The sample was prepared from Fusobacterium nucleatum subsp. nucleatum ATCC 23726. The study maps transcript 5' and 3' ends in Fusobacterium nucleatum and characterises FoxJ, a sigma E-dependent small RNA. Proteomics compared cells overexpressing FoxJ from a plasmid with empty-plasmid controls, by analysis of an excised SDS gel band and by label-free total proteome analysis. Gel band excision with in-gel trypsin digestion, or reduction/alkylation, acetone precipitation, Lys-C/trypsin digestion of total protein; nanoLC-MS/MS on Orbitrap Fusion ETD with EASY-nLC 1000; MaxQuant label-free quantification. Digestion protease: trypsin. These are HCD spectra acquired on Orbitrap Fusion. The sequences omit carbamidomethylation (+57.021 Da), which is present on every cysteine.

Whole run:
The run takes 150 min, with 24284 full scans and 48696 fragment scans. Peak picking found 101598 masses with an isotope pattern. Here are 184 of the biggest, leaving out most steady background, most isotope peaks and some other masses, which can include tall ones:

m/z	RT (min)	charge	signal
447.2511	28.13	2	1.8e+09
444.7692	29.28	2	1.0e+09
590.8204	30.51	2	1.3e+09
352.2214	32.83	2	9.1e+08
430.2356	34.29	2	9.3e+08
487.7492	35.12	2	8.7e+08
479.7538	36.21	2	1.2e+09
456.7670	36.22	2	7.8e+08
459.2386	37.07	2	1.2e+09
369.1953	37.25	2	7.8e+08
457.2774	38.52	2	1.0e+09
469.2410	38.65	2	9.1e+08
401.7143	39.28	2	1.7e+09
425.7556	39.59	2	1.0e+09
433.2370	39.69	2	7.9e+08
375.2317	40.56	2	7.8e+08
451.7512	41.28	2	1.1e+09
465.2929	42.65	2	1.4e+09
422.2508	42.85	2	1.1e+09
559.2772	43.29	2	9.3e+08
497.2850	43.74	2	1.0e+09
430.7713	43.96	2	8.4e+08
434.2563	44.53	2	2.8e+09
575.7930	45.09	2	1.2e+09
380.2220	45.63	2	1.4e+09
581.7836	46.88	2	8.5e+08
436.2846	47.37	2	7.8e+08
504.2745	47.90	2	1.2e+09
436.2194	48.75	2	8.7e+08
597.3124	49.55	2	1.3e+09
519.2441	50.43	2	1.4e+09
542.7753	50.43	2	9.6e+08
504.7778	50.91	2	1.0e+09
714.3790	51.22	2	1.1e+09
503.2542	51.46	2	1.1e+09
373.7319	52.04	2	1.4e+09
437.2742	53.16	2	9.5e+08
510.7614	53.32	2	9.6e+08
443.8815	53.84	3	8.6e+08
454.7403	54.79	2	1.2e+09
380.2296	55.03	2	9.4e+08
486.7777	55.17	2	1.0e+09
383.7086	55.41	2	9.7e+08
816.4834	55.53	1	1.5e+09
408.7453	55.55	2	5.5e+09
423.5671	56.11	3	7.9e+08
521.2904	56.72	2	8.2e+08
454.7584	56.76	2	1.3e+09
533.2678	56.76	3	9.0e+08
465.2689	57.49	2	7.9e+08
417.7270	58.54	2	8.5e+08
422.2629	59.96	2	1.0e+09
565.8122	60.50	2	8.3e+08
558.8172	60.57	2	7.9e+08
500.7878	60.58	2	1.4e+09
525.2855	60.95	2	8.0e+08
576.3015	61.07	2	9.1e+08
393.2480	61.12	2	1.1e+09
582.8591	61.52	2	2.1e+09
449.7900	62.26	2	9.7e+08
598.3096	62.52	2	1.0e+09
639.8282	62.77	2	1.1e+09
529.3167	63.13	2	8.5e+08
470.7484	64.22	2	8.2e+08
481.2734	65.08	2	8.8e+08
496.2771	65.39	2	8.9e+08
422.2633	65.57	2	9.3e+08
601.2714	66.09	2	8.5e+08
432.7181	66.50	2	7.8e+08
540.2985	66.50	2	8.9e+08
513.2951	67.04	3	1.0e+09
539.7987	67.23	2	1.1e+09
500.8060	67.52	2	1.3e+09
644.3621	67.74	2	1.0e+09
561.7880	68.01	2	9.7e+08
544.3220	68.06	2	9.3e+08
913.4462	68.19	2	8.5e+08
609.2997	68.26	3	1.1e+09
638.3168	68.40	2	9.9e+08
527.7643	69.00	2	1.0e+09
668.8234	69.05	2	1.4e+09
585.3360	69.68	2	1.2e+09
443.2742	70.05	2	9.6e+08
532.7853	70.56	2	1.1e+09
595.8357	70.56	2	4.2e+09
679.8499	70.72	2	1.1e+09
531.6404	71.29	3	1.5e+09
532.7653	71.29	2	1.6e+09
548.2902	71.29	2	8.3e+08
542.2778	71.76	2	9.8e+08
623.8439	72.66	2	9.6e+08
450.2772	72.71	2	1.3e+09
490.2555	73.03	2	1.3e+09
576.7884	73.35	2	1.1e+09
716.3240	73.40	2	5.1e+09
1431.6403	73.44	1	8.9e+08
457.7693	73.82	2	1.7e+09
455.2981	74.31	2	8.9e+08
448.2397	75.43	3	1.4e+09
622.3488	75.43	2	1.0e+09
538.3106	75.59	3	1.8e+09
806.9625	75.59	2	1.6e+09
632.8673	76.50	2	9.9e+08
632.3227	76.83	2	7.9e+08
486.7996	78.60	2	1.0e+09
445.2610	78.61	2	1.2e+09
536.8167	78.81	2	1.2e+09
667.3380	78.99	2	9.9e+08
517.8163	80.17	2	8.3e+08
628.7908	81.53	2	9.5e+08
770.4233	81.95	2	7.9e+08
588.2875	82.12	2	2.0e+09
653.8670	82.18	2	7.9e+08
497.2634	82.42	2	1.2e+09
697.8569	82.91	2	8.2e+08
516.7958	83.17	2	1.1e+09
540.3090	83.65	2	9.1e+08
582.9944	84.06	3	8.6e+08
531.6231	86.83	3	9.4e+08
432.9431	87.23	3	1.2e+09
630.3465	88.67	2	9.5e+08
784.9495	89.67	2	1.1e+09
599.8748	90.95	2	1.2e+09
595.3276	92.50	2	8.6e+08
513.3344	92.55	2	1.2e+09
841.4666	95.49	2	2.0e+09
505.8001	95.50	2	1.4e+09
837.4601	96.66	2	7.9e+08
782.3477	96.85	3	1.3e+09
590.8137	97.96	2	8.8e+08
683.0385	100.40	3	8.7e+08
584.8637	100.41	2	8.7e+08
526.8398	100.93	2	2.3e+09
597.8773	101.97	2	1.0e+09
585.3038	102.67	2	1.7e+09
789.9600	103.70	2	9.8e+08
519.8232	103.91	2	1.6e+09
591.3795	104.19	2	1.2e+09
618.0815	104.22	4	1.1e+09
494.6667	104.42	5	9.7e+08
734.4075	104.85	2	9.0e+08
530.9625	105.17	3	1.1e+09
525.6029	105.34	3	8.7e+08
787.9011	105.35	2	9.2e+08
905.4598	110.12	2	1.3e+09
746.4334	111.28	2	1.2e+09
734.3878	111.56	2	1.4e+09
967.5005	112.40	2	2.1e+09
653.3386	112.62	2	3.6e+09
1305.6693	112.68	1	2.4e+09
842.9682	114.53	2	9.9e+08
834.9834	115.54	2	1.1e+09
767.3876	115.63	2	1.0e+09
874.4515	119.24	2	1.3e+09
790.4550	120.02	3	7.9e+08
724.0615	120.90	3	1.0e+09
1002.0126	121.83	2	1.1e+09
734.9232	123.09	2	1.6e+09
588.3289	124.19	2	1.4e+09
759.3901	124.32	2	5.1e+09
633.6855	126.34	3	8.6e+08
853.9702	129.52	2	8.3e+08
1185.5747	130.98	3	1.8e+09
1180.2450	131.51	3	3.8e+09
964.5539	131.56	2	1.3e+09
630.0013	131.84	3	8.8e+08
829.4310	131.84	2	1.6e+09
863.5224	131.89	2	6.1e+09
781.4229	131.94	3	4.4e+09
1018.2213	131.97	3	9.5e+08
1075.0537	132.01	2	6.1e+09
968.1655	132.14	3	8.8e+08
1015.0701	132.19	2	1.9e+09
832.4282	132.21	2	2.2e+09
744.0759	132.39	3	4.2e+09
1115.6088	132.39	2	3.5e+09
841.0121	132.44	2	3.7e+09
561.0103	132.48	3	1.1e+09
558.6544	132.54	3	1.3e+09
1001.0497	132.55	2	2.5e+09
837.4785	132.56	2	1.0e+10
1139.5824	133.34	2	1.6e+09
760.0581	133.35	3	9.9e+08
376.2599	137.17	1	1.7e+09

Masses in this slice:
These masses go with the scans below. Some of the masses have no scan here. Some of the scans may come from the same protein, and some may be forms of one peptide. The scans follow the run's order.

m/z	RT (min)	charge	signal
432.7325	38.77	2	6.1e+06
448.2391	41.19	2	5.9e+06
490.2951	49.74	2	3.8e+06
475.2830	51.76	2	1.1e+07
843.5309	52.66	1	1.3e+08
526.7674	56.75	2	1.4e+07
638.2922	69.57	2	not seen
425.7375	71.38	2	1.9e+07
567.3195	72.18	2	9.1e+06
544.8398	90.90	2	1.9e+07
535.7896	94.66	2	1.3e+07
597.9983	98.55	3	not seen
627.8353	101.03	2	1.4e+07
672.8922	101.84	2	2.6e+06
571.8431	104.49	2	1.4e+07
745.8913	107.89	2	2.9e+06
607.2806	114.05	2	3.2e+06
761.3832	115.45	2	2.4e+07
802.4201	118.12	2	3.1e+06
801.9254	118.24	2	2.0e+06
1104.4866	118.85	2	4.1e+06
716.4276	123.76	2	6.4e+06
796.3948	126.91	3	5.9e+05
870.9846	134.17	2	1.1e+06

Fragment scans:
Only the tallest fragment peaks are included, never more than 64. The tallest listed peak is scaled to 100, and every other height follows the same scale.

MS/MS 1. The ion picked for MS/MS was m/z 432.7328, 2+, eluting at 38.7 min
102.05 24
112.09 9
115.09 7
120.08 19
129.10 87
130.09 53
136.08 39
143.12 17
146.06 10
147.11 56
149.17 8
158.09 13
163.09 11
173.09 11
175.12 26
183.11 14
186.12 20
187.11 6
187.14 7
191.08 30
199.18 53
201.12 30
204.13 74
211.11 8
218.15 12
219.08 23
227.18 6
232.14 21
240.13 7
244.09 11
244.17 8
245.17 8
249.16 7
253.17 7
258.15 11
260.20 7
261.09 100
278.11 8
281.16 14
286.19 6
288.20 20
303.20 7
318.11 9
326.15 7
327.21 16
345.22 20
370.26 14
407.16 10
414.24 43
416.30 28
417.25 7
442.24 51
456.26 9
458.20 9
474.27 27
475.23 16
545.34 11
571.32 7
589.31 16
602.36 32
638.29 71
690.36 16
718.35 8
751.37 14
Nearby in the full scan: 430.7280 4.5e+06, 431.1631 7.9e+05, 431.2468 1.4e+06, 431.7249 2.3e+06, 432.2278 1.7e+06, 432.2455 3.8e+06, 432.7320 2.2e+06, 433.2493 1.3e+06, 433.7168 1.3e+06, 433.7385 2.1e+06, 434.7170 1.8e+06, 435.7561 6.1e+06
Proposed sequence: IIYNEGR
Probability: 98%
Protein: DUF4132 domain-containing protein (HMPREF0397_1478, D5RE43)
Peak assignments:
102.05 imm E
112.09 imm R-NH3
136.08 imm Y
158.09 y1-NH3+
175.12 y1+
199.18 a2+
227.18 b2+
232.14 y2+
407.16 int. YNE
458.20 y4-NH3+
475.23 y4+
638.29 y5+
751.37 y6+

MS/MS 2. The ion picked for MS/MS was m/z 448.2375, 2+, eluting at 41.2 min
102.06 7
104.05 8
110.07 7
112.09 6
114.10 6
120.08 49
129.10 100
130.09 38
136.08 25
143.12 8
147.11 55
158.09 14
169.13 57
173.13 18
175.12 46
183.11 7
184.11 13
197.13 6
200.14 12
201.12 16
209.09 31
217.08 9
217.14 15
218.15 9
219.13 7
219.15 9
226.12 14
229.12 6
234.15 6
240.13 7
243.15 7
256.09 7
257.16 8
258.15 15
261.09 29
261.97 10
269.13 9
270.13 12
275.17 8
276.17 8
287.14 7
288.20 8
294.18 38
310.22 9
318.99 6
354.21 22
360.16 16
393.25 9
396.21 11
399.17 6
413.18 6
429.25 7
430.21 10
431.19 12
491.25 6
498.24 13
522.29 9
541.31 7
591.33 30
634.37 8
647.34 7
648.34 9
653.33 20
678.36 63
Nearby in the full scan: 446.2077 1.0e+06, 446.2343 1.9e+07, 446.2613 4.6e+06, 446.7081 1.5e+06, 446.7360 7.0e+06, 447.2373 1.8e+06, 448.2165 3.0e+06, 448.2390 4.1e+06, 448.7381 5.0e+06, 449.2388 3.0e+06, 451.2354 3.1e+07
Proposed sequence: NKMEVFK
Probability: 99%
Protein: ATPase AAA-type core domain-containing protein (HMPREF0397_0949, D5RCL4)
Peak assignments:
102.06 imm E
104.05 imm M
120.08 imm F
129.10 y1-H2O+
130.09 y1-NH3+
147.11 y1+
226.12 b2-NH3+
243.15 b2+
276.17 y2-H2O+
294.18 y2+
360.16 int. MEV
393.25 y3+
522.29 y4+
653.33 y5+

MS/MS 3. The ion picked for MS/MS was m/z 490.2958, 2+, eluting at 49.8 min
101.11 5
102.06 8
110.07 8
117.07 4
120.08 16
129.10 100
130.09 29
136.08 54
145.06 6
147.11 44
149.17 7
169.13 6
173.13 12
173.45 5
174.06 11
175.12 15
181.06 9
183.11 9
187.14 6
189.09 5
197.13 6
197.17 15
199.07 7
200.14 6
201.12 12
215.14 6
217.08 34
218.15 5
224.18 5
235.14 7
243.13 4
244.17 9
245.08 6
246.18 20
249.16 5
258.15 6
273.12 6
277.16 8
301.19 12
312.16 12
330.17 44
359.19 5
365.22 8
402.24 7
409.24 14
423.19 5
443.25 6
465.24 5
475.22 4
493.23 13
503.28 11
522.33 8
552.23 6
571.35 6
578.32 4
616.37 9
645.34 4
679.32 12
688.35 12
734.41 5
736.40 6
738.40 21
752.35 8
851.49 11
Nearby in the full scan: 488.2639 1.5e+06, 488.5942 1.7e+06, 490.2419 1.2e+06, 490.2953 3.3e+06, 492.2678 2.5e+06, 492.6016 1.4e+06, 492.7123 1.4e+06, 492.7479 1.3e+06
Proposed sequence: KLSELYVK
Probability: 99%
Protein: DUF4132 domain-containing protein (HMPREF0397_1478, D5RE43)
Peak assignments:
101.11 a1+
102.06 imm E
129.10 y1-H2O+
130.09 y1-NH3+
136.08 imm Y
147.11 y1+
224.18 b2-H2O+
246.18 y2+
312.16 int. LSE-H2O
330.17 int. LSE
359.19 b6-NH3++
409.24 y3+
443.25 int. LSEL
493.23 int. SELY
522.33 y4+
571.35 b5+
734.41 b6+
738.40 y6+
851.49 y7+

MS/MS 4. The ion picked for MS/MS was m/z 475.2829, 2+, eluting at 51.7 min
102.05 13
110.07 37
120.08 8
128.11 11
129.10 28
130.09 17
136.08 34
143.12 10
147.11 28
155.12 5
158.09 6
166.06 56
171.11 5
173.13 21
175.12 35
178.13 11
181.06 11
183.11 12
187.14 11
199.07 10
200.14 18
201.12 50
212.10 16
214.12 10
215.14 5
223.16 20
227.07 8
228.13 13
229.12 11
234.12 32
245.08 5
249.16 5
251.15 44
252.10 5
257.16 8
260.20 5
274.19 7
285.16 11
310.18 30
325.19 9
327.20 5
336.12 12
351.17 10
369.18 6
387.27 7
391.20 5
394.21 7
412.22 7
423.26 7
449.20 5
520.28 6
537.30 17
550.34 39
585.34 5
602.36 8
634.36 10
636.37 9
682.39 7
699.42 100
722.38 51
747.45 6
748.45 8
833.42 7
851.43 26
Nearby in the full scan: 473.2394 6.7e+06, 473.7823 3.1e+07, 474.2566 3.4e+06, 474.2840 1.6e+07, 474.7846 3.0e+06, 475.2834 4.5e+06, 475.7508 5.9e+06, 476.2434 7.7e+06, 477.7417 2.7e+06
Proposed sequence: IHPNLSIR
Probability: 90%
Protein: ATPase AAA-type core domain-containing protein (HMPREF0397_0949, D5RCL4)
Peak assignments:
110.07 imm H
158.09 y1-NH3+
175.12 y1+
223.16 a2+
251.15 b2+
325.19 int. PNL
412.22 int. PNLS
585.34 y5-NH3+
602.36 y5+
682.39 y6-NH3+
699.42 y6+
Further peaks fit a co-eluting peptide: VEGDYIVR [z=2] - b2+ 229.12, y2+ 274.19, y3+ 387.27, y4+ 550.34, y6+ 722.38, y7+ 851.43

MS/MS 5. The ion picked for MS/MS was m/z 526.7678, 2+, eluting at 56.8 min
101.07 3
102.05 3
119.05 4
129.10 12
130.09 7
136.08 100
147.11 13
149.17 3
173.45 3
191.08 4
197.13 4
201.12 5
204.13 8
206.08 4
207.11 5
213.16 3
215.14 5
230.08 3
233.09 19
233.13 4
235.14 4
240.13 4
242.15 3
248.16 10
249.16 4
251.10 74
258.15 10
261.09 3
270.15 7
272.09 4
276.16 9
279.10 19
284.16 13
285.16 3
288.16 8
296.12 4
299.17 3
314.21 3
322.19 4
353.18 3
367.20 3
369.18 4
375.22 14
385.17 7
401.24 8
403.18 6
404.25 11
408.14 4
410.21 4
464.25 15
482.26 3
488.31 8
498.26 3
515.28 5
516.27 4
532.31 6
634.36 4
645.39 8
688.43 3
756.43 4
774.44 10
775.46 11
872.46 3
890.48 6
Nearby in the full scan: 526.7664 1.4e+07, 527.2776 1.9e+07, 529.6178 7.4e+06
Proposed sequence: DYEIQGVTK
Probability: 95%
Protein: DUF4132 domain-containing protein (HMPREF0397_1478, D5RE43)
Peak assignments:
101.07 imm Q
102.05 imm E
129.10 y1-H2O+
130.09 y1-NH3+
136.08 imm Y
147.11 y1+
201.12 int. VT
242.15 int. IQ
248.16 y2+
251.10 a2+
258.15 y5-NH3++
261.09 b2-H2O+
279.10 b2+
285.16 int. QGV
299.17 int. IQG
404.25 y4+
408.14 b3+
515.28 y5-NH3+
532.31 y5+
645.39 y6+
756.43 y7-H2O+
774.44 y7+
Further peaks fit a co-eluting peptide: YDSSIIVEK [z=2] - y2+ 276.16, y3+ 375.22, y4+ 488.31, y6+ 688.43, y7+ 775.46, y8+ 890.48

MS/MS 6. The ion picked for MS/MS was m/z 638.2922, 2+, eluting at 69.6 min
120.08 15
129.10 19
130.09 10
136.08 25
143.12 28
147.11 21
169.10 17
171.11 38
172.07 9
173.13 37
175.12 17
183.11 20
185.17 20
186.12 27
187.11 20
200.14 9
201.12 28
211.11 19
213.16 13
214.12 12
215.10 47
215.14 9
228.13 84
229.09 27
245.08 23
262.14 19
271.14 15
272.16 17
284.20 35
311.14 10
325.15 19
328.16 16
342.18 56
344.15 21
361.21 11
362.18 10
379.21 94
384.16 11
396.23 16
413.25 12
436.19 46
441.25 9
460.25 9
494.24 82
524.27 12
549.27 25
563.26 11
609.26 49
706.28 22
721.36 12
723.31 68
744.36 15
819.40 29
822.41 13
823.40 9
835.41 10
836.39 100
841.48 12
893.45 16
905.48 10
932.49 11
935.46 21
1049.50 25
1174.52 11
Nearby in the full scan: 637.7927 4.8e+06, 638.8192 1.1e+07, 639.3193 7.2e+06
Proposed sequence: MGNDLGYYVDK isolated at M+1
Probability: 90%
Protein: DUF4132 domain-containing protein (HMPREF0397_1478, D5RE43)
Peak assignments:
129.10 y1-H2O+
130.09 y1-NH3+
136.08 imm Y
147.11 y1+
262.14 y2+
361.21 y3+
524.27 y4+
744.36 y6+

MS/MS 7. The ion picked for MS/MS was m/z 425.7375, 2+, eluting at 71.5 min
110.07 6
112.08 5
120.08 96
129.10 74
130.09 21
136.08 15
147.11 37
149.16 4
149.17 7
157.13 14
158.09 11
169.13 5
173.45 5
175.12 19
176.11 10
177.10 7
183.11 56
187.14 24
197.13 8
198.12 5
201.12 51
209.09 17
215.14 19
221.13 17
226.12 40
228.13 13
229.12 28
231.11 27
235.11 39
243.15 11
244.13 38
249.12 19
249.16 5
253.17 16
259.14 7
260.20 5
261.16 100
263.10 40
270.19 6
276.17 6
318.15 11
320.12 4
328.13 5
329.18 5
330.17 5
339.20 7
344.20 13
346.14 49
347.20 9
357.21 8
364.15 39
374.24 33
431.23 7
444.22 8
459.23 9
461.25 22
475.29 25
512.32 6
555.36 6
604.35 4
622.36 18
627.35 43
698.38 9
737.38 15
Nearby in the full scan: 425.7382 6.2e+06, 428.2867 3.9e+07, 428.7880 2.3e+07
Proposed sequence: LDFTLNK
Probability: 99%
Protein: ATPase AAA-type core domain-containing protein (HMPREF0397_0949, D5RCL4)
Peak assignments:
120.08 imm F
129.10 y1-H2O+
130.09 y1-NH3+
147.11 y1+
201.12 a2+
229.12 b2+
243.15 y2-H2O+
244.13 y2-NH3+
261.16 y2+
329.18 int. TLN
346.14 int. DFT-H2O
357.21 y3-NH3+
364.15 int. DFT
374.24 y3+
459.23 b4-H2O+
475.29 y4+
604.35 y5-H2O+
622.36 y5+
737.38 y6+

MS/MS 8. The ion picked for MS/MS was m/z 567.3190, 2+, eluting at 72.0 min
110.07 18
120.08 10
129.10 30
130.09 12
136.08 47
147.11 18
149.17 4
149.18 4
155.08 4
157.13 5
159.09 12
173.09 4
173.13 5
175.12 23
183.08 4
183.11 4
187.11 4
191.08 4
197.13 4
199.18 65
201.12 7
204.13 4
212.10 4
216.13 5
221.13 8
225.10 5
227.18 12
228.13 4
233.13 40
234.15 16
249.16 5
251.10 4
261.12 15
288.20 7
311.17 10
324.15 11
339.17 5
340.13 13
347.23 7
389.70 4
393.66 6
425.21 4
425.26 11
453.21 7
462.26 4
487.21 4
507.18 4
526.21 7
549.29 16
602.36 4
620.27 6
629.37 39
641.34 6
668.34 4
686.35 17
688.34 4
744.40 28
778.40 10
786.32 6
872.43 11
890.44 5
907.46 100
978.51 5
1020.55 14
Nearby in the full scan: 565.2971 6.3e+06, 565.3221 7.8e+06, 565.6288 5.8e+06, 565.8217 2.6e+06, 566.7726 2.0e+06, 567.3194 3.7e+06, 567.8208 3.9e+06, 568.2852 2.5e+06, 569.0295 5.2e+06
Proposed sequence: IIYDNNLIR
Probability: 99%
Protein: DUF4132 domain-containing protein (HMPREF0397_1478, D5RE43)
Peak assignments:
136.08 imm Y
175.12 y1+
199.18 a2+
227.18 b2+
228.13 int. NL
288.20 y2+
507.18 int. YDNN
629.37 y5+
744.40 y6+
890.44 y7-NH3+
907.46 y7+
1020.55 y8+

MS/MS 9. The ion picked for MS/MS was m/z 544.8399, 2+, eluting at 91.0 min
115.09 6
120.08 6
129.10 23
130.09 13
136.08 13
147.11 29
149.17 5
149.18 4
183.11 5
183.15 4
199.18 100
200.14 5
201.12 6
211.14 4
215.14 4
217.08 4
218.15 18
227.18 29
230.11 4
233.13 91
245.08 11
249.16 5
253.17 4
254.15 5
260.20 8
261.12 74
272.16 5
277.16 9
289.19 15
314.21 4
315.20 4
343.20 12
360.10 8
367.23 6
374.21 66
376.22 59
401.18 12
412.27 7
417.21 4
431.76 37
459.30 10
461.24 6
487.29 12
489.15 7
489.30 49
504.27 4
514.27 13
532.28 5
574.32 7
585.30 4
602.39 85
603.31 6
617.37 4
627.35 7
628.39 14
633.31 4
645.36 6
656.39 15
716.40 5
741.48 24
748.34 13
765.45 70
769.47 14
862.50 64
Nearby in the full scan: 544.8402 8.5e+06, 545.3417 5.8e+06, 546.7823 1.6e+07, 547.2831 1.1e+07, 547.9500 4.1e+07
Proposed sequence: ILPYLISAAK
Probability: 99%
Protein: ATPase AAA-type core domain-containing protein (HMPREF0397_0949, D5RCL4)
Peak assignments:
129.10 y1-H2O+
130.09 y1-NH3+
136.08 imm Y
147.11 y1+
183.15 int. LP-CO
199.18 a2+
200.14 y2-H2O+
201.12 y2-NH3+
211.14 int. LP
218.15 y2+
227.18 b2+
230.11 int. SAA
233.13 int. PY-CO
249.16 int. YL-CO
261.12 int. PY
272.16 y3-NH3+
277.16 int. YL
289.19 y3+
314.21 int. LIS
343.20 int. ISAA
374.21 int. LPY
376.22 y4+
431.76 y8++
459.30 a4+
487.29 b4+
489.30 y5+
574.32 int. PYLIS
602.39 y6+
645.36 int. PYLISA
765.45 y7+
862.50 y8+

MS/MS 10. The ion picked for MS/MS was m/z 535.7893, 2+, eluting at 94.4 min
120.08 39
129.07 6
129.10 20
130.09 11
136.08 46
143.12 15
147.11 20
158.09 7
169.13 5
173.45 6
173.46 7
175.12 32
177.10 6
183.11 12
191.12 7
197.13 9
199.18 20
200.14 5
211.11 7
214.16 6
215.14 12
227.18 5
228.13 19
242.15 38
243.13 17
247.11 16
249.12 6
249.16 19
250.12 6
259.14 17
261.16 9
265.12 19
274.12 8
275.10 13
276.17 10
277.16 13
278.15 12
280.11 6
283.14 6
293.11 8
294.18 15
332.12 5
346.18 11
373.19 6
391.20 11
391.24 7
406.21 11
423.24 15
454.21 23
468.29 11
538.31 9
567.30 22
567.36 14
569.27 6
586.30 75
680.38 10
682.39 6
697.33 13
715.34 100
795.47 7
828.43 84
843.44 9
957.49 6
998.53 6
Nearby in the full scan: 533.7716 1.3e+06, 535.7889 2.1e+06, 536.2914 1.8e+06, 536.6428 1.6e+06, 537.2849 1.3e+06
Proposed sequence: INYILCFK
Probability: 99%
Protein: ATPase AAA-type core domain-containing protein (HMPREF0397_0949, D5RCL4)
Peak assignments:
120.08 imm F
129.10 y1-H2O+
130.09 y1-NH3+
136.08 imm Y
147.11 y1+
200.14 a2+
211.11 b2-NH3+
228.13 b2+
277.16 y2-NH3+
294.18 y2+
373.19 b3-H2O+
391.20 b3+
454.21 y3+
567.30 y4+
680.38 y5+
843.44 y6+
957.49 y7+
Further peaks fit a co-eluting peptide: AGIIEYFTR [z=2] - b2+ 129.07, y1+ 175.12, b3+ 242.15, y2+ 276.17, y3+ 423.24, y4+ 586.30, y5+ 715.34, y6+ 828.43, y8+ 998.53

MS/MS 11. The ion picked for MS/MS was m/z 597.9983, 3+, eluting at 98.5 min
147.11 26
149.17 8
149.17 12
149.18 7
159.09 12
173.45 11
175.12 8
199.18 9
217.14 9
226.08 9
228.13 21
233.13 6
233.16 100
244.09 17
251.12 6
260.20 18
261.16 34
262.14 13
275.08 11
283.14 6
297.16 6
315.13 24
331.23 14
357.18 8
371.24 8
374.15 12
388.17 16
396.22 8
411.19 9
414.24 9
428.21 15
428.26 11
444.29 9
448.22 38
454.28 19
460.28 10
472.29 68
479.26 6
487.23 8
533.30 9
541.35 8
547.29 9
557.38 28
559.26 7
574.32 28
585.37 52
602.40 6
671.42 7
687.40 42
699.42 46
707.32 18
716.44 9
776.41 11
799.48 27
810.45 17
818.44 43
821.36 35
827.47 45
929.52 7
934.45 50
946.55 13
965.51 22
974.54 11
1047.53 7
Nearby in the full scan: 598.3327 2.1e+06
Proposed sequence: RLTTLNQFMLNEALK
Probability: 99%
Protein: DUF4132 domain-containing protein (HMPREF0397_1478, D5RE43)
Peak assignments:
147.11 y1+
226.08 int. NE-H2O
228.13 b4-NH3++
244.09 int. NE
260.20 y2+
315.13 int. NEA
331.23 y3+
357.18 int. LNE
371.24 b3+
414.24 b7++
428.21 int. LNEA
444.29 a4+
454.28 b4-H2O+
460.28 y4+
472.29 b4+
479.26 b8-NH3++
547.29 y9++
557.38 a5+
574.32 y5+
585.37 b5+
671.42 a6+
687.40 y6+
699.42 b6+
799.48 a7+
810.45 b7-NH3+
818.44 y7+
827.47 b7+
946.55 a8+
965.51 y8+
974.54 b8+
Further peaks fit a co-eluting peptide: FLLNCVWDK [z=2] - b2+ 261.16, y2+ 262.14, y3+ 448.22, y5+ 707.32, y6+ 821.36, y7+ 934.45, y8+ 1047.53

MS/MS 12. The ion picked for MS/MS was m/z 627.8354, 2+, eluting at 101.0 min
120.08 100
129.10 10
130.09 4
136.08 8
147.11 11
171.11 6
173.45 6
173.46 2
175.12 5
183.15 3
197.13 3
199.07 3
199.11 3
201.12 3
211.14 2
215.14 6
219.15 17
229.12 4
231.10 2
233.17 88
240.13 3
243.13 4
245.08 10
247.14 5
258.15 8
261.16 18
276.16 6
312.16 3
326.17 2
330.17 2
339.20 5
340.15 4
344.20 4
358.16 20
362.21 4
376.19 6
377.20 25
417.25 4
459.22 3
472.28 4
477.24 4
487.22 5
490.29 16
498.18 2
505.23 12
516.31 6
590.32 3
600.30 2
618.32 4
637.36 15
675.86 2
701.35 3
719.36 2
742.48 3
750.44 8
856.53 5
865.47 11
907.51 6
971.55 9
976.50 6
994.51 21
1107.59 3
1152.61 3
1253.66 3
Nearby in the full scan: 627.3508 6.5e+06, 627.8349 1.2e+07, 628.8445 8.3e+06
Proposed sequence: FIEDIFLTEK
Probability: 99%
Protein: DUF4132 domain-containing protein (HMPREF0397_1478, D5RE43)
Peak assignments:
120.08 imm F
129.10 y1-H2O+
130.09 y1-NH3+
147.11 y1+
197.13 int. LT-H2O
201.12 int. DI-CO
215.14 int. LT
229.12 int. DI
231.10 int. TE
233.17 a2+
243.13 int. IE
245.08 int. ED
258.15 y2-H2O+
261.16 b2+
276.16 y2+
340.15 int. IED-H2O
358.16 int. IED
362.21 a3+
376.19 int. DIF
377.20 y3+
472.28 y4-H2O+
477.24 a4+
487.22 b4-H2O+
490.29 y4+
505.23 b4+
590.32 a5+
600.30 b5-H2O+
618.32 b5+
637.36 y5+
750.44 y6+
865.47 y7+
976.50 y8-H2O+
994.51 y8+
1107.59 y9+

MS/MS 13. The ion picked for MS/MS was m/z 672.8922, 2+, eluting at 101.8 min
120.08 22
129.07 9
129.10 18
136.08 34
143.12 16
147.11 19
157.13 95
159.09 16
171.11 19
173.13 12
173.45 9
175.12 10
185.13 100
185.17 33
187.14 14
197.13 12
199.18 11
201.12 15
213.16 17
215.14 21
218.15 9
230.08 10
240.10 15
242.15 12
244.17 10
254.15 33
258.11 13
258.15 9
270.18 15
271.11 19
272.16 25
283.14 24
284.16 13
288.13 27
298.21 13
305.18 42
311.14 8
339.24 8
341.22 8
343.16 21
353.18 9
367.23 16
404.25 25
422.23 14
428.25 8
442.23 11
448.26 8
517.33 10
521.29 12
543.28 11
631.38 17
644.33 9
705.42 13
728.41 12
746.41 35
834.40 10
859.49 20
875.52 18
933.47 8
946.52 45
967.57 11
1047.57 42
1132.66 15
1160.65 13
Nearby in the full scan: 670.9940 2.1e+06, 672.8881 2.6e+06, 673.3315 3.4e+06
Proposed sequence: ALLTSIDNLVSAK
Probability: 99%
Protein: DUF4132 domain-containing protein (HMPREF0397_1478, D5RE43)
Peak assignments:
129.10 y1-H2O+
147.11 y1+
157.13 a2+
185.13 b2+
185.17 int. LV-CO
187.14 int. LT-CO
197.13 int. LT-H2O
201.12 y2-NH3+
213.16 int. LV
215.14 int. LT
218.15 y2+
230.08 int. DN
258.15 int. VSA
298.21 b3+
305.18 y3+
343.16 int. IDN
404.25 y4+
442.23 int. DNLV
517.33 y5+
631.38 y6+
746.41 y7+
859.49 y8+
946.52 y9+
1047.57 y10+
1160.65 y11+
Further peaks fit a co-eluting peptide: GLVAAVEAADAMVK [z=2] - b2+ 171.11, b3+ 270.18, b4+ 341.22, y4+ 448.26, y8+ 834.40, y9+ 933.47

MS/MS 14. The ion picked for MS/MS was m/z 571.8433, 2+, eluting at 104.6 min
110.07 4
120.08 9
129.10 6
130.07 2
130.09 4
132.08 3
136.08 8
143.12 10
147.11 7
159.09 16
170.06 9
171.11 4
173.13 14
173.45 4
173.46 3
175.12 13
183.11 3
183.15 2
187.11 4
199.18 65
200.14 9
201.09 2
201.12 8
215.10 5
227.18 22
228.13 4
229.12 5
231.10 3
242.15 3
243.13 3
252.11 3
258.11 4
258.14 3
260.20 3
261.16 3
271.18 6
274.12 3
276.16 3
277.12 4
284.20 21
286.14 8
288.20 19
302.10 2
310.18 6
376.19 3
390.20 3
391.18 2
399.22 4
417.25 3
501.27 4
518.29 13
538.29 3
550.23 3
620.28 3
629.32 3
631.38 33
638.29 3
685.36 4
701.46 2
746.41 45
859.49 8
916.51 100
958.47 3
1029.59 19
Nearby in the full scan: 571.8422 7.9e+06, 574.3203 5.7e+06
Proposed sequence: ILGIDITELR
Probability: 99%
Protein: DUF4132 domain-containing protein (HMPREF0397_1478, D5RE43)
Peak assignments:
143.12 int. LG-CO
171.11 int. LG
175.12 y1+
199.18 a2+
201.12 int. ID-CO
227.18 b2+
229.12 int. ID
231.10 int. TE
243.13 int. EL
271.18 y2-NH3+
284.20 b3+
286.14 int. GID
288.20 y2+
399.22 int. LGID
417.25 y3+
501.27 y4-NH3+
518.29 y4+
631.38 y5+
746.41 y6+
859.49 y7+
916.51 y8+
1029.59 y9+

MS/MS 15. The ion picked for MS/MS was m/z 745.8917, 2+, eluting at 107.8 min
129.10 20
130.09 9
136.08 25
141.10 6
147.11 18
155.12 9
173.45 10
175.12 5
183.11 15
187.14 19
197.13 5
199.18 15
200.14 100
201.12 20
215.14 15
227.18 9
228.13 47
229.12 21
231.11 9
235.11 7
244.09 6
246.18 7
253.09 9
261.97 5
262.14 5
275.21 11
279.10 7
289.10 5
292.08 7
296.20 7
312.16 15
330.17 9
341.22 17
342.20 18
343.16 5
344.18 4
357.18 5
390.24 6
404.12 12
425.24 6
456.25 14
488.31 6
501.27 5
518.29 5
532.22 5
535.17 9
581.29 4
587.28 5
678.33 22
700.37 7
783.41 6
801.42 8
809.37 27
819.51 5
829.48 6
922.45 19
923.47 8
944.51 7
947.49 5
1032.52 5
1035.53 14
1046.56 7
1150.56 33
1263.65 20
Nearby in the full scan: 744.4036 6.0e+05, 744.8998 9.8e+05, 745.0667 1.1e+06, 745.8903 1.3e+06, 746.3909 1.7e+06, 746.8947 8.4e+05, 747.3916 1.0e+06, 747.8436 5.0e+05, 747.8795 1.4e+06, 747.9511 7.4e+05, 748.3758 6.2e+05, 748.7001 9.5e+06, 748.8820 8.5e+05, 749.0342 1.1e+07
Proposed sequence: NLIDLLMCQDKK
Probability: 99%
Protein: DUF4132 domain-containing protein (HMPREF0397_1478, D5RE43)
Peak assignments:
129.10 y1-H2O+
130.09 y1-NH3+
147.11 y1+
199.18 int. LI-CO
200.14 a2+
201.12 int. ID-CO
227.18 int. LI
228.13 b2+
229.12 int. ID
244.09 int. QD
275.21 y2+
289.10 int. CQ
292.08 int. MC
341.22 b3+
342.20 int. LID
390.24 y3+
404.12 int. CQD
456.25 b4+
501.27 y4-NH3+
518.29 y4+
532.22 int. CQDK
535.17 int. MCQD
678.33 y5+
809.37 y6+
922.45 y7+
1035.53 y8+
1150.56 y9+
1263.65 y10+

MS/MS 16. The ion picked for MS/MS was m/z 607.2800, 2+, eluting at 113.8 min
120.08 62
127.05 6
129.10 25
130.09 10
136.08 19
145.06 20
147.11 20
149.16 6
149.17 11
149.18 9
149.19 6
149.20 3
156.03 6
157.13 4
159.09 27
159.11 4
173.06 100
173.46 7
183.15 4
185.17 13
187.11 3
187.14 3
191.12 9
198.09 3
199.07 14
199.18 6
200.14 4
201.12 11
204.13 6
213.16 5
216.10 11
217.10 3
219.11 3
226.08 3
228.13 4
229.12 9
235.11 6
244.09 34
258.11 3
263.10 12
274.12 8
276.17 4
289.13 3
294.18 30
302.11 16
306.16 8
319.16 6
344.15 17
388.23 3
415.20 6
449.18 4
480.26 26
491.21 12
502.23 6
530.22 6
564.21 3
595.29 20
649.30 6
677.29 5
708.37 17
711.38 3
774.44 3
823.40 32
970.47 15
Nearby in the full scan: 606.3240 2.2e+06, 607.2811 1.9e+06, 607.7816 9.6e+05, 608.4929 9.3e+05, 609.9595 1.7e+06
Proposed sequence: DGAFDIDWFK
Probability: 99%
Protein: DUF4132 domain-containing protein (HMPREF0397_1478, D5RE43)
Peak assignments:
120.08 imm F
129.10 y1-H2O+
130.09 y1-NH3+
145.06 a2+
147.11 y1+
159.09 imm W
173.06 b2+
191.12 int. AF-CO
201.12 int. DI-CO
216.10 a3+
219.11 int. AF
226.08 b3-H2O+
229.12 int. DI
235.11 int. FD-CO
244.09 b3+
263.10 int. FD
274.12 int. DW-CO
276.17 y2-H2O+
294.18 y2+
302.11 int. DW
344.15 int. DID
415.20 int. IDW
449.18 int. DWF
480.26 y3+
491.21 int. FDID
530.22 int. DIDW
595.29 y4+
708.37 y5+
823.40 y6+
970.47 y7+

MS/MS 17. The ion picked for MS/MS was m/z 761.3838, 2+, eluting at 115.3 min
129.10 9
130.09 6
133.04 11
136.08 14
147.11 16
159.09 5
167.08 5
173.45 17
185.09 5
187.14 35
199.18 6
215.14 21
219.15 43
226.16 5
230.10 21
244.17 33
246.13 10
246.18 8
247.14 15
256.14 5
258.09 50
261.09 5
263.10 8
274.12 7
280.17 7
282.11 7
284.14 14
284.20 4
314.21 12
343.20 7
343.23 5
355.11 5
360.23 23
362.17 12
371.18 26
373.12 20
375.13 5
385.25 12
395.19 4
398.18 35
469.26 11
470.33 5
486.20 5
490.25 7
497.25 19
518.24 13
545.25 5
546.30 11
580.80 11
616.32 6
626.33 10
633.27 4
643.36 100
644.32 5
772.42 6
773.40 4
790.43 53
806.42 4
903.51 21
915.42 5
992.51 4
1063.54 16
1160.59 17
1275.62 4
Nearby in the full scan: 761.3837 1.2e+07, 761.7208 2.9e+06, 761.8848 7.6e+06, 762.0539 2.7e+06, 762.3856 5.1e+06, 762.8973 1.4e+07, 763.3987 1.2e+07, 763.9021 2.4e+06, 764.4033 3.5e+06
Proposed sequence: VFDPCIFPWNVK
Probability: 99%
Protein: DUF4132 domain-containing protein (HMPREF0397_1478, D5RE43)
Peak assignments:
129.10 y1-H2O+
130.09 y1-NH3+
133.04 imm C(cam)
147.11 y1+
159.09 imm W
219.15 a2+
230.10 int. PC-CO
246.13 int. CI-CO
246.18 y2+
247.14 b2+
256.14 int. PW-CO
258.09 int. PC
263.10 int. FD
274.12 int. CI
284.14 int. PW
343.20 y3-NH3+
360.23 y3+
362.17 b3+
371.18 int. PCI
373.12 int. DPC
398.18 int. PWN
486.20 int. DPCI
497.25 int. PWNV
518.24 int. PCIF
545.25 int. FPWN
546.30 y4+
580.80 y9++
626.33 y5-NH3+
643.36 y5+
773.40 y6-NH3+
790.43 y6+
903.51 y7+
1063.54 y8+
1160.59 y9+
1275.62 y10+

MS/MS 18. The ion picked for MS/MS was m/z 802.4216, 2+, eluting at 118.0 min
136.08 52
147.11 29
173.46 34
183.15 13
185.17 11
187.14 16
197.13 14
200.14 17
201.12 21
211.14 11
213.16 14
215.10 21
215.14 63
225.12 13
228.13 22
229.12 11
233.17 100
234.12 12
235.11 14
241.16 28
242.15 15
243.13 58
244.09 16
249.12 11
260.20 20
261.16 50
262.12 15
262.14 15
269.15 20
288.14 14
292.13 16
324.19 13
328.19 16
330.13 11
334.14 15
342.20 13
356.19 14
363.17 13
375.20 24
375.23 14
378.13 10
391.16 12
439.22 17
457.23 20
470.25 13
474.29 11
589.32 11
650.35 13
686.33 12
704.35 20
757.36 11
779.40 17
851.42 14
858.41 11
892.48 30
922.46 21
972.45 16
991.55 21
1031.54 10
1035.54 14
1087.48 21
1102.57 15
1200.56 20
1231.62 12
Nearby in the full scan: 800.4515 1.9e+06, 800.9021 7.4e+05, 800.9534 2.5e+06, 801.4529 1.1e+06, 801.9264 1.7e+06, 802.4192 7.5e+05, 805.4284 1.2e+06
Proposed sequence: LFTSYVLENFELK isolated at M+1
Probability: 99%
Protein: DUF4132 domain-containing protein (HMPREF0397_1478, D5RE43)
Peak assignments:
136.08 imm Y
147.11 y1+
233.17 a2+
260.20 y2+
261.16 b2+
324.19 int. VLE-H2O
342.20 int. VLE
391.16 int. ENF
650.35 y5+
779.40 y6+
892.48 y7+
991.55 y8+

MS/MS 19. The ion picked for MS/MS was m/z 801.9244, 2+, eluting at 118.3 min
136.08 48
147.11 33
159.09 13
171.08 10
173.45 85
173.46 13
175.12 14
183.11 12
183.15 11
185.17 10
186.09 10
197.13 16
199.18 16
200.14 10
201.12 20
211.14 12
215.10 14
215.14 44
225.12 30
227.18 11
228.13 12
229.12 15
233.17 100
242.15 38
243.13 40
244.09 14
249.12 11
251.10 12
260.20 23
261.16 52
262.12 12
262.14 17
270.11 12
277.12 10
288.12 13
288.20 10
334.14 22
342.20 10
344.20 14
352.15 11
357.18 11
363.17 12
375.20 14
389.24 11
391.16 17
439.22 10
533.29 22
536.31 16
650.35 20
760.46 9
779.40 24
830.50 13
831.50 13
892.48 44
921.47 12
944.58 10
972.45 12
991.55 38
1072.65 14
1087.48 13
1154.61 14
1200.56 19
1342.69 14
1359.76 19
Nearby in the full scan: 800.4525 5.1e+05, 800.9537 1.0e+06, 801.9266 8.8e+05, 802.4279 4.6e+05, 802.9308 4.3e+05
Proposed sequence: LFTSYVLENFELK
Probability: 99%
Protein: DUF4132 domain-containing protein (HMPREF0397_1478, D5RE43)
Peak assignments:
136.08 imm Y
147.11 y1+
233.17 a2+
260.20 y2+
261.16 b2+
334.14 int. TSY-H2O
342.20 int. VLE
344.20 b3-H2O+
352.15 int. TSY
357.18 int. LEN
389.24 y3+
391.16 int. ENF
536.31 y4+
650.35 y5+
779.40 y6+
892.48 y7+
991.55 y8+
1154.61 y9+
1342.69 y11+

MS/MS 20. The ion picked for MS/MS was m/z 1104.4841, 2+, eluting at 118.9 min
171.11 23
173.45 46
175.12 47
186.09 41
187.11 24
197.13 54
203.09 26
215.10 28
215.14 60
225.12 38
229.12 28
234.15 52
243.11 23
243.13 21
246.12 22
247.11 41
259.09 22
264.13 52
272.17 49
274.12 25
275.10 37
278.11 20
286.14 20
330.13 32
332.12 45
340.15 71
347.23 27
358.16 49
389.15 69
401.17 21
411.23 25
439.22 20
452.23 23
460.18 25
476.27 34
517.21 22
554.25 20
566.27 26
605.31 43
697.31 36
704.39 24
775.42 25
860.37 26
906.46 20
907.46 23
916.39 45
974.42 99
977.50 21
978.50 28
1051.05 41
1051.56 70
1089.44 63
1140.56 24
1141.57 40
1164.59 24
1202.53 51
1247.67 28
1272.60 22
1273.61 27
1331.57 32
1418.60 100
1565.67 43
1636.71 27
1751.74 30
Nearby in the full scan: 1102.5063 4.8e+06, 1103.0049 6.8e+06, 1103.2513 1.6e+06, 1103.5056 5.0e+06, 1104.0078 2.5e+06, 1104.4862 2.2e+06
Proposed sequence: EIDVDAFSELDNYMNNYR
Probability: 99%
Protein: DUF4132 domain-containing protein (HMPREF0397_1478, D5RE43)
Peak assignments:
175.12 y1+
215.14 a2+
225.12 b2-H2O+
243.13 b2+
286.14 int. VDA
330.13 int. DVD
340.15 b3-H2O+
358.16 b3+
401.17 int. DVDA
439.22 b4-H2O+
452.23 y3+
554.25 b5-H2O+
566.27 y4+
697.31 y5+
860.37 y6+
974.42 y7+
1089.44 y8+
1202.53 y9+
1331.57 y10+
1418.60 y11+
1565.67 y12+
1636.71 y13+
1751.74 y14+

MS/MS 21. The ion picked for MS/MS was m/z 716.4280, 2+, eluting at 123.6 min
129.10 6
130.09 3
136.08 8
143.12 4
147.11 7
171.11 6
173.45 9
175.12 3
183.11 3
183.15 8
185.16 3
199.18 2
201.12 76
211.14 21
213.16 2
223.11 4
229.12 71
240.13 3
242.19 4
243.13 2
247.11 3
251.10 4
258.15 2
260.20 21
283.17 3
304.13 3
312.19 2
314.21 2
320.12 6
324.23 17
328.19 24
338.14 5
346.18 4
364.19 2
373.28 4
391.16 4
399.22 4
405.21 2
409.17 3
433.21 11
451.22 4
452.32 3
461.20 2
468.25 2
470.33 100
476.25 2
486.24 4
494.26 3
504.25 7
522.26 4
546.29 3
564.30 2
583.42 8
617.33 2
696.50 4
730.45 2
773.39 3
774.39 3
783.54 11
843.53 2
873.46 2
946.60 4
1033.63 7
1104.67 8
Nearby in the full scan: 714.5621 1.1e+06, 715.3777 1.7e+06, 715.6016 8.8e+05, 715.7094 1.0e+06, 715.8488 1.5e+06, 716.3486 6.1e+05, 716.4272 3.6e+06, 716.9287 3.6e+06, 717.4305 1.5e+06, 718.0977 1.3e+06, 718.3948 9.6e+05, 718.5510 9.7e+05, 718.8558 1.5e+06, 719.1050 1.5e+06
Proposed sequence: DLVASYSLIPLLK
Probability: 99%
Protein: DUF4132 domain-containing protein (HMPREF0397_1478, D5RE43)
Peak assignments:
129.10 y1-H2O+
130.09 y1-NH3+
136.08 imm Y
143.12 int. VA-CO
147.11 y1+
171.11 int. VA
183.15 int. IP-CO
185.16 int. LV-CO
201.12 a2+
211.14 int. IP
213.16 int. LV
223.11 int. SY-CO
229.12 b2+
240.13 int. VAS-H2O
242.19 y2-H2O+
251.10 int. SY
258.15 int. VAS
260.20 y2+
314.21 int. SLI
320.12 int. SYS-H2O
324.23 int. LIP
328.19 b3+
338.14 int. SYS
346.18 int. YSL-H2O
364.19 int. YSL
373.28 y3+
399.22 b4+
409.17 int. ASYS
451.22 int. SYSL
452.32 y4-H2O+
468.25 b5-H2O+
470.33 y4+
583.42 y5+
696.50 y6+
783.54 y7+
946.60 y8+
1033.63 y9+
1104.67 y10+

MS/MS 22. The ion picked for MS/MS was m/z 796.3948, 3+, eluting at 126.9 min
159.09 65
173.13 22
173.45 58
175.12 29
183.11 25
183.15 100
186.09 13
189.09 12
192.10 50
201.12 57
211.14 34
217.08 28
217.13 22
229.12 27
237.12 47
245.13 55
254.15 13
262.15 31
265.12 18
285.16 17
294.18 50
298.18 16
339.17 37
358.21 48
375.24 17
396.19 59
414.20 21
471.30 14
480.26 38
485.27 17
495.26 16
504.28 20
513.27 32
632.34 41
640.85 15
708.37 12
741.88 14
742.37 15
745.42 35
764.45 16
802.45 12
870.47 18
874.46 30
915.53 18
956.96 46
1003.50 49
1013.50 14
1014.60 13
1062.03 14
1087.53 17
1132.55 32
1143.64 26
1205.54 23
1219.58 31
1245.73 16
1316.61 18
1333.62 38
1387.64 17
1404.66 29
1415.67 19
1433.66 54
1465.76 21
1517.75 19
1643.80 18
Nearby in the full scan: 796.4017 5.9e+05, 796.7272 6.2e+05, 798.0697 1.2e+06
Against scan 16, the neutral mass is about 1173.62 Da heavier. Recurring here: scan 16's y2+, y3+ and y5+.
Proposed sequence: YTPISIDDLRDGAFDIDWFK
Probability: 90%
Protein: DUF4132 domain-containing protein (HMPREF0397_1478, D5RE43)
Peak assignments:
159.09 imm W
237.12 a2+
265.12 b2+
294.18 y2+
480.26 y3+
708.37 y5+
741.88 y12++
742.37 y12++ M+1
956.96 y16++
1013.50 y17++
1062.03 y18++
Further peaks fit a co-eluting peptide: EVQGVPFIIANSEEEIQEISR [z=3] - y1+ 175.12, b2+ 229.12, y2+ 262.15, y3+ 375.24, b4+ 414.20, y4+ 504.28, b5+ 513.27, y5+ 632.34, y6+ 745.42, b8+ 870.47, y7+ 874.46, y9+ 1132.55, y10+ 1219.58, y11+ 1333.62, y12+ 1404.66, y13+ 1517.75

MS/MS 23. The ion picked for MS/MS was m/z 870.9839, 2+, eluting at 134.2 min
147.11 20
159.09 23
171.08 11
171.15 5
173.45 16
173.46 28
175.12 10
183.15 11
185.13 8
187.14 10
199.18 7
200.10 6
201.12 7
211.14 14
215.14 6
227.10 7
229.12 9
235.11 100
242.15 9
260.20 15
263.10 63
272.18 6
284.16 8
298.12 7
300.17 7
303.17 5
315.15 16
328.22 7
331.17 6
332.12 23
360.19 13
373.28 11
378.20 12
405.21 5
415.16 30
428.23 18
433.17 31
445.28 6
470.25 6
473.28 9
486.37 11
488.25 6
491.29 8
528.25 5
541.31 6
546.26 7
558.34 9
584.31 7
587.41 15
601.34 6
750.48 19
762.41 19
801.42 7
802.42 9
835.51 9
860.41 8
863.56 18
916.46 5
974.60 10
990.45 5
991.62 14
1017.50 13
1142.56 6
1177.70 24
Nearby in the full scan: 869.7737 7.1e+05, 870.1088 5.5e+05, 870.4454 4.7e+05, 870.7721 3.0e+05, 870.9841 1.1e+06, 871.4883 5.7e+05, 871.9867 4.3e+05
Proposed sequence: DFSTLWQLYTLLLK
Probability: 99%
Protein: DUF4132 domain-containing protein (HMPREF0397_1478, D5RE43)
Peak assignments:
147.11 y1+
159.09 imm W
187.14 int. TL-CO
215.14 int. TL
235.11 a2+
242.15 int. QL
260.20 y2+
263.10 b2+
272.18 int. LW-CO
300.17 int. LW
315.15 int. WQ
328.22 int. TLL
332.12 b3-H2O+
360.19 int. LYT-H2O
373.28 y3+
378.20 int. LYT
405.21 int. QLY
428.23 int. LWQ
433.17 b4-H2O+
486.37 y4+
488.25 int. STLW
491.29 int. LYTL
541.31 int. LWQL
546.26 b5-H2O+
587.41 y5+
750.48 y6+
863.56 y7+
974.60 y8-NH3+
991.62 y8+
1177.70 y9+

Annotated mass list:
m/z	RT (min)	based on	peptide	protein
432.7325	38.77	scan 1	IIYNEGR	DUF4132 domain-containing protein (D5RE43)
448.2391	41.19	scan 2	NKMEVFK	ATPase AAA-type core domain-containing protein (D5RCL4)
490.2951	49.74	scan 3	KLSELYVK	DUF4132 domain-containing protein (D5RE43)
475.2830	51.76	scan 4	IHPNLSIR	ATPase AAA-type core domain-containing protein (D5RCL4)
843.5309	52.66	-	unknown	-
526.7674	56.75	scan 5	DYEIQGVTK	DUF4132 domain-containing protein (D5RE43)
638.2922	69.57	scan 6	MGNDLGYYVDK isolated at M+1	DUF4132 domain-containing protein (D5RE43)
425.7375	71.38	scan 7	LDFTLNK	ATPase AAA-type core domain-containing protein (D5RCL4)
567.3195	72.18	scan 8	IIYDNNLIR	DUF4132 domain-containing protein (D5RE43)
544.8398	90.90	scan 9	ILPYLISAAK	ATPase AAA-type core domain-containing protein (D5RCL4)
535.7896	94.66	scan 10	INYILCFK	ATPase AAA-type core domain-containing protein (D5RCL4)
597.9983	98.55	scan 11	RLTTLNQFMLNEALK	DUF4132 domain-containing protein (D5RE43)
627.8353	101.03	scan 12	FIEDIFLTEK	DUF4132 domain-containing protein (D5RE43)
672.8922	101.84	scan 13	ALLTSIDNLVSAK	DUF4132 domain-containing protein (D5RE43)
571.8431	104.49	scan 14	ILGIDITELR	DUF4132 domain-containing protein (D5RE43)
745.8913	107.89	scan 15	NLIDLLMCQDKK	DUF4132 domain-containing protein (D5RE43)
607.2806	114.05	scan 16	DGAFDIDWFK	DUF4132 domain-containing protein (D5RE43)
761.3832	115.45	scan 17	VFDPCIFPWNVK	DUF4132 domain-containing protein (D5RE43)
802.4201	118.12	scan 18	LFTSYVLENFELK isolated at M+1	DUF4132 domain-containing protein (D5RE43)
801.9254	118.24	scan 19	LFTSYVLENFELK	DUF4132 domain-containing protein (D5RE43)
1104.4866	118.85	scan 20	EIDVDAFSELDNYMNNYR	DUF4132 domain-containing protein (D5RE43)
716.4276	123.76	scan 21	DLVASYSLIPLLK	DUF4132 domain-containing protein (D5RE43)
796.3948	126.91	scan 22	YTPISIDDLRDGAFDIDWFK	DUF4132 domain-containing protein (D5RE43)
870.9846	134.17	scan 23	DFSTLWQLYTLLLK	DUF4132 domain-containing protein (D5RE43)

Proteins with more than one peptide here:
- Scans 1, 3, 5, 6, 8, 11, 12, 13, 14, 15, 16, 17, 18, 19, 20, 21, 22 and 23: 17 peptides of DUF4132 domain-containing protein (HMPREF0397_1478, D5RE43). These scans cover residues 34-43, 249-257, 438-449, 553-577, 697-704, 761-774, 795-804, 852-864, 934-942, 977-994, 1004-1025, 1170-1189, 1246-1258 and 1428-1438 of its 1720 residues.
- Scans 2, 4, 7, 9 and 10: 5 peptides of ATPase AAA-type core domain-containing protein (HMPREF0397_0949, D5RCL4). These scans cover residues 146-152, 234-240, 292-299, 324-333 and 408-415 of its 441 residues.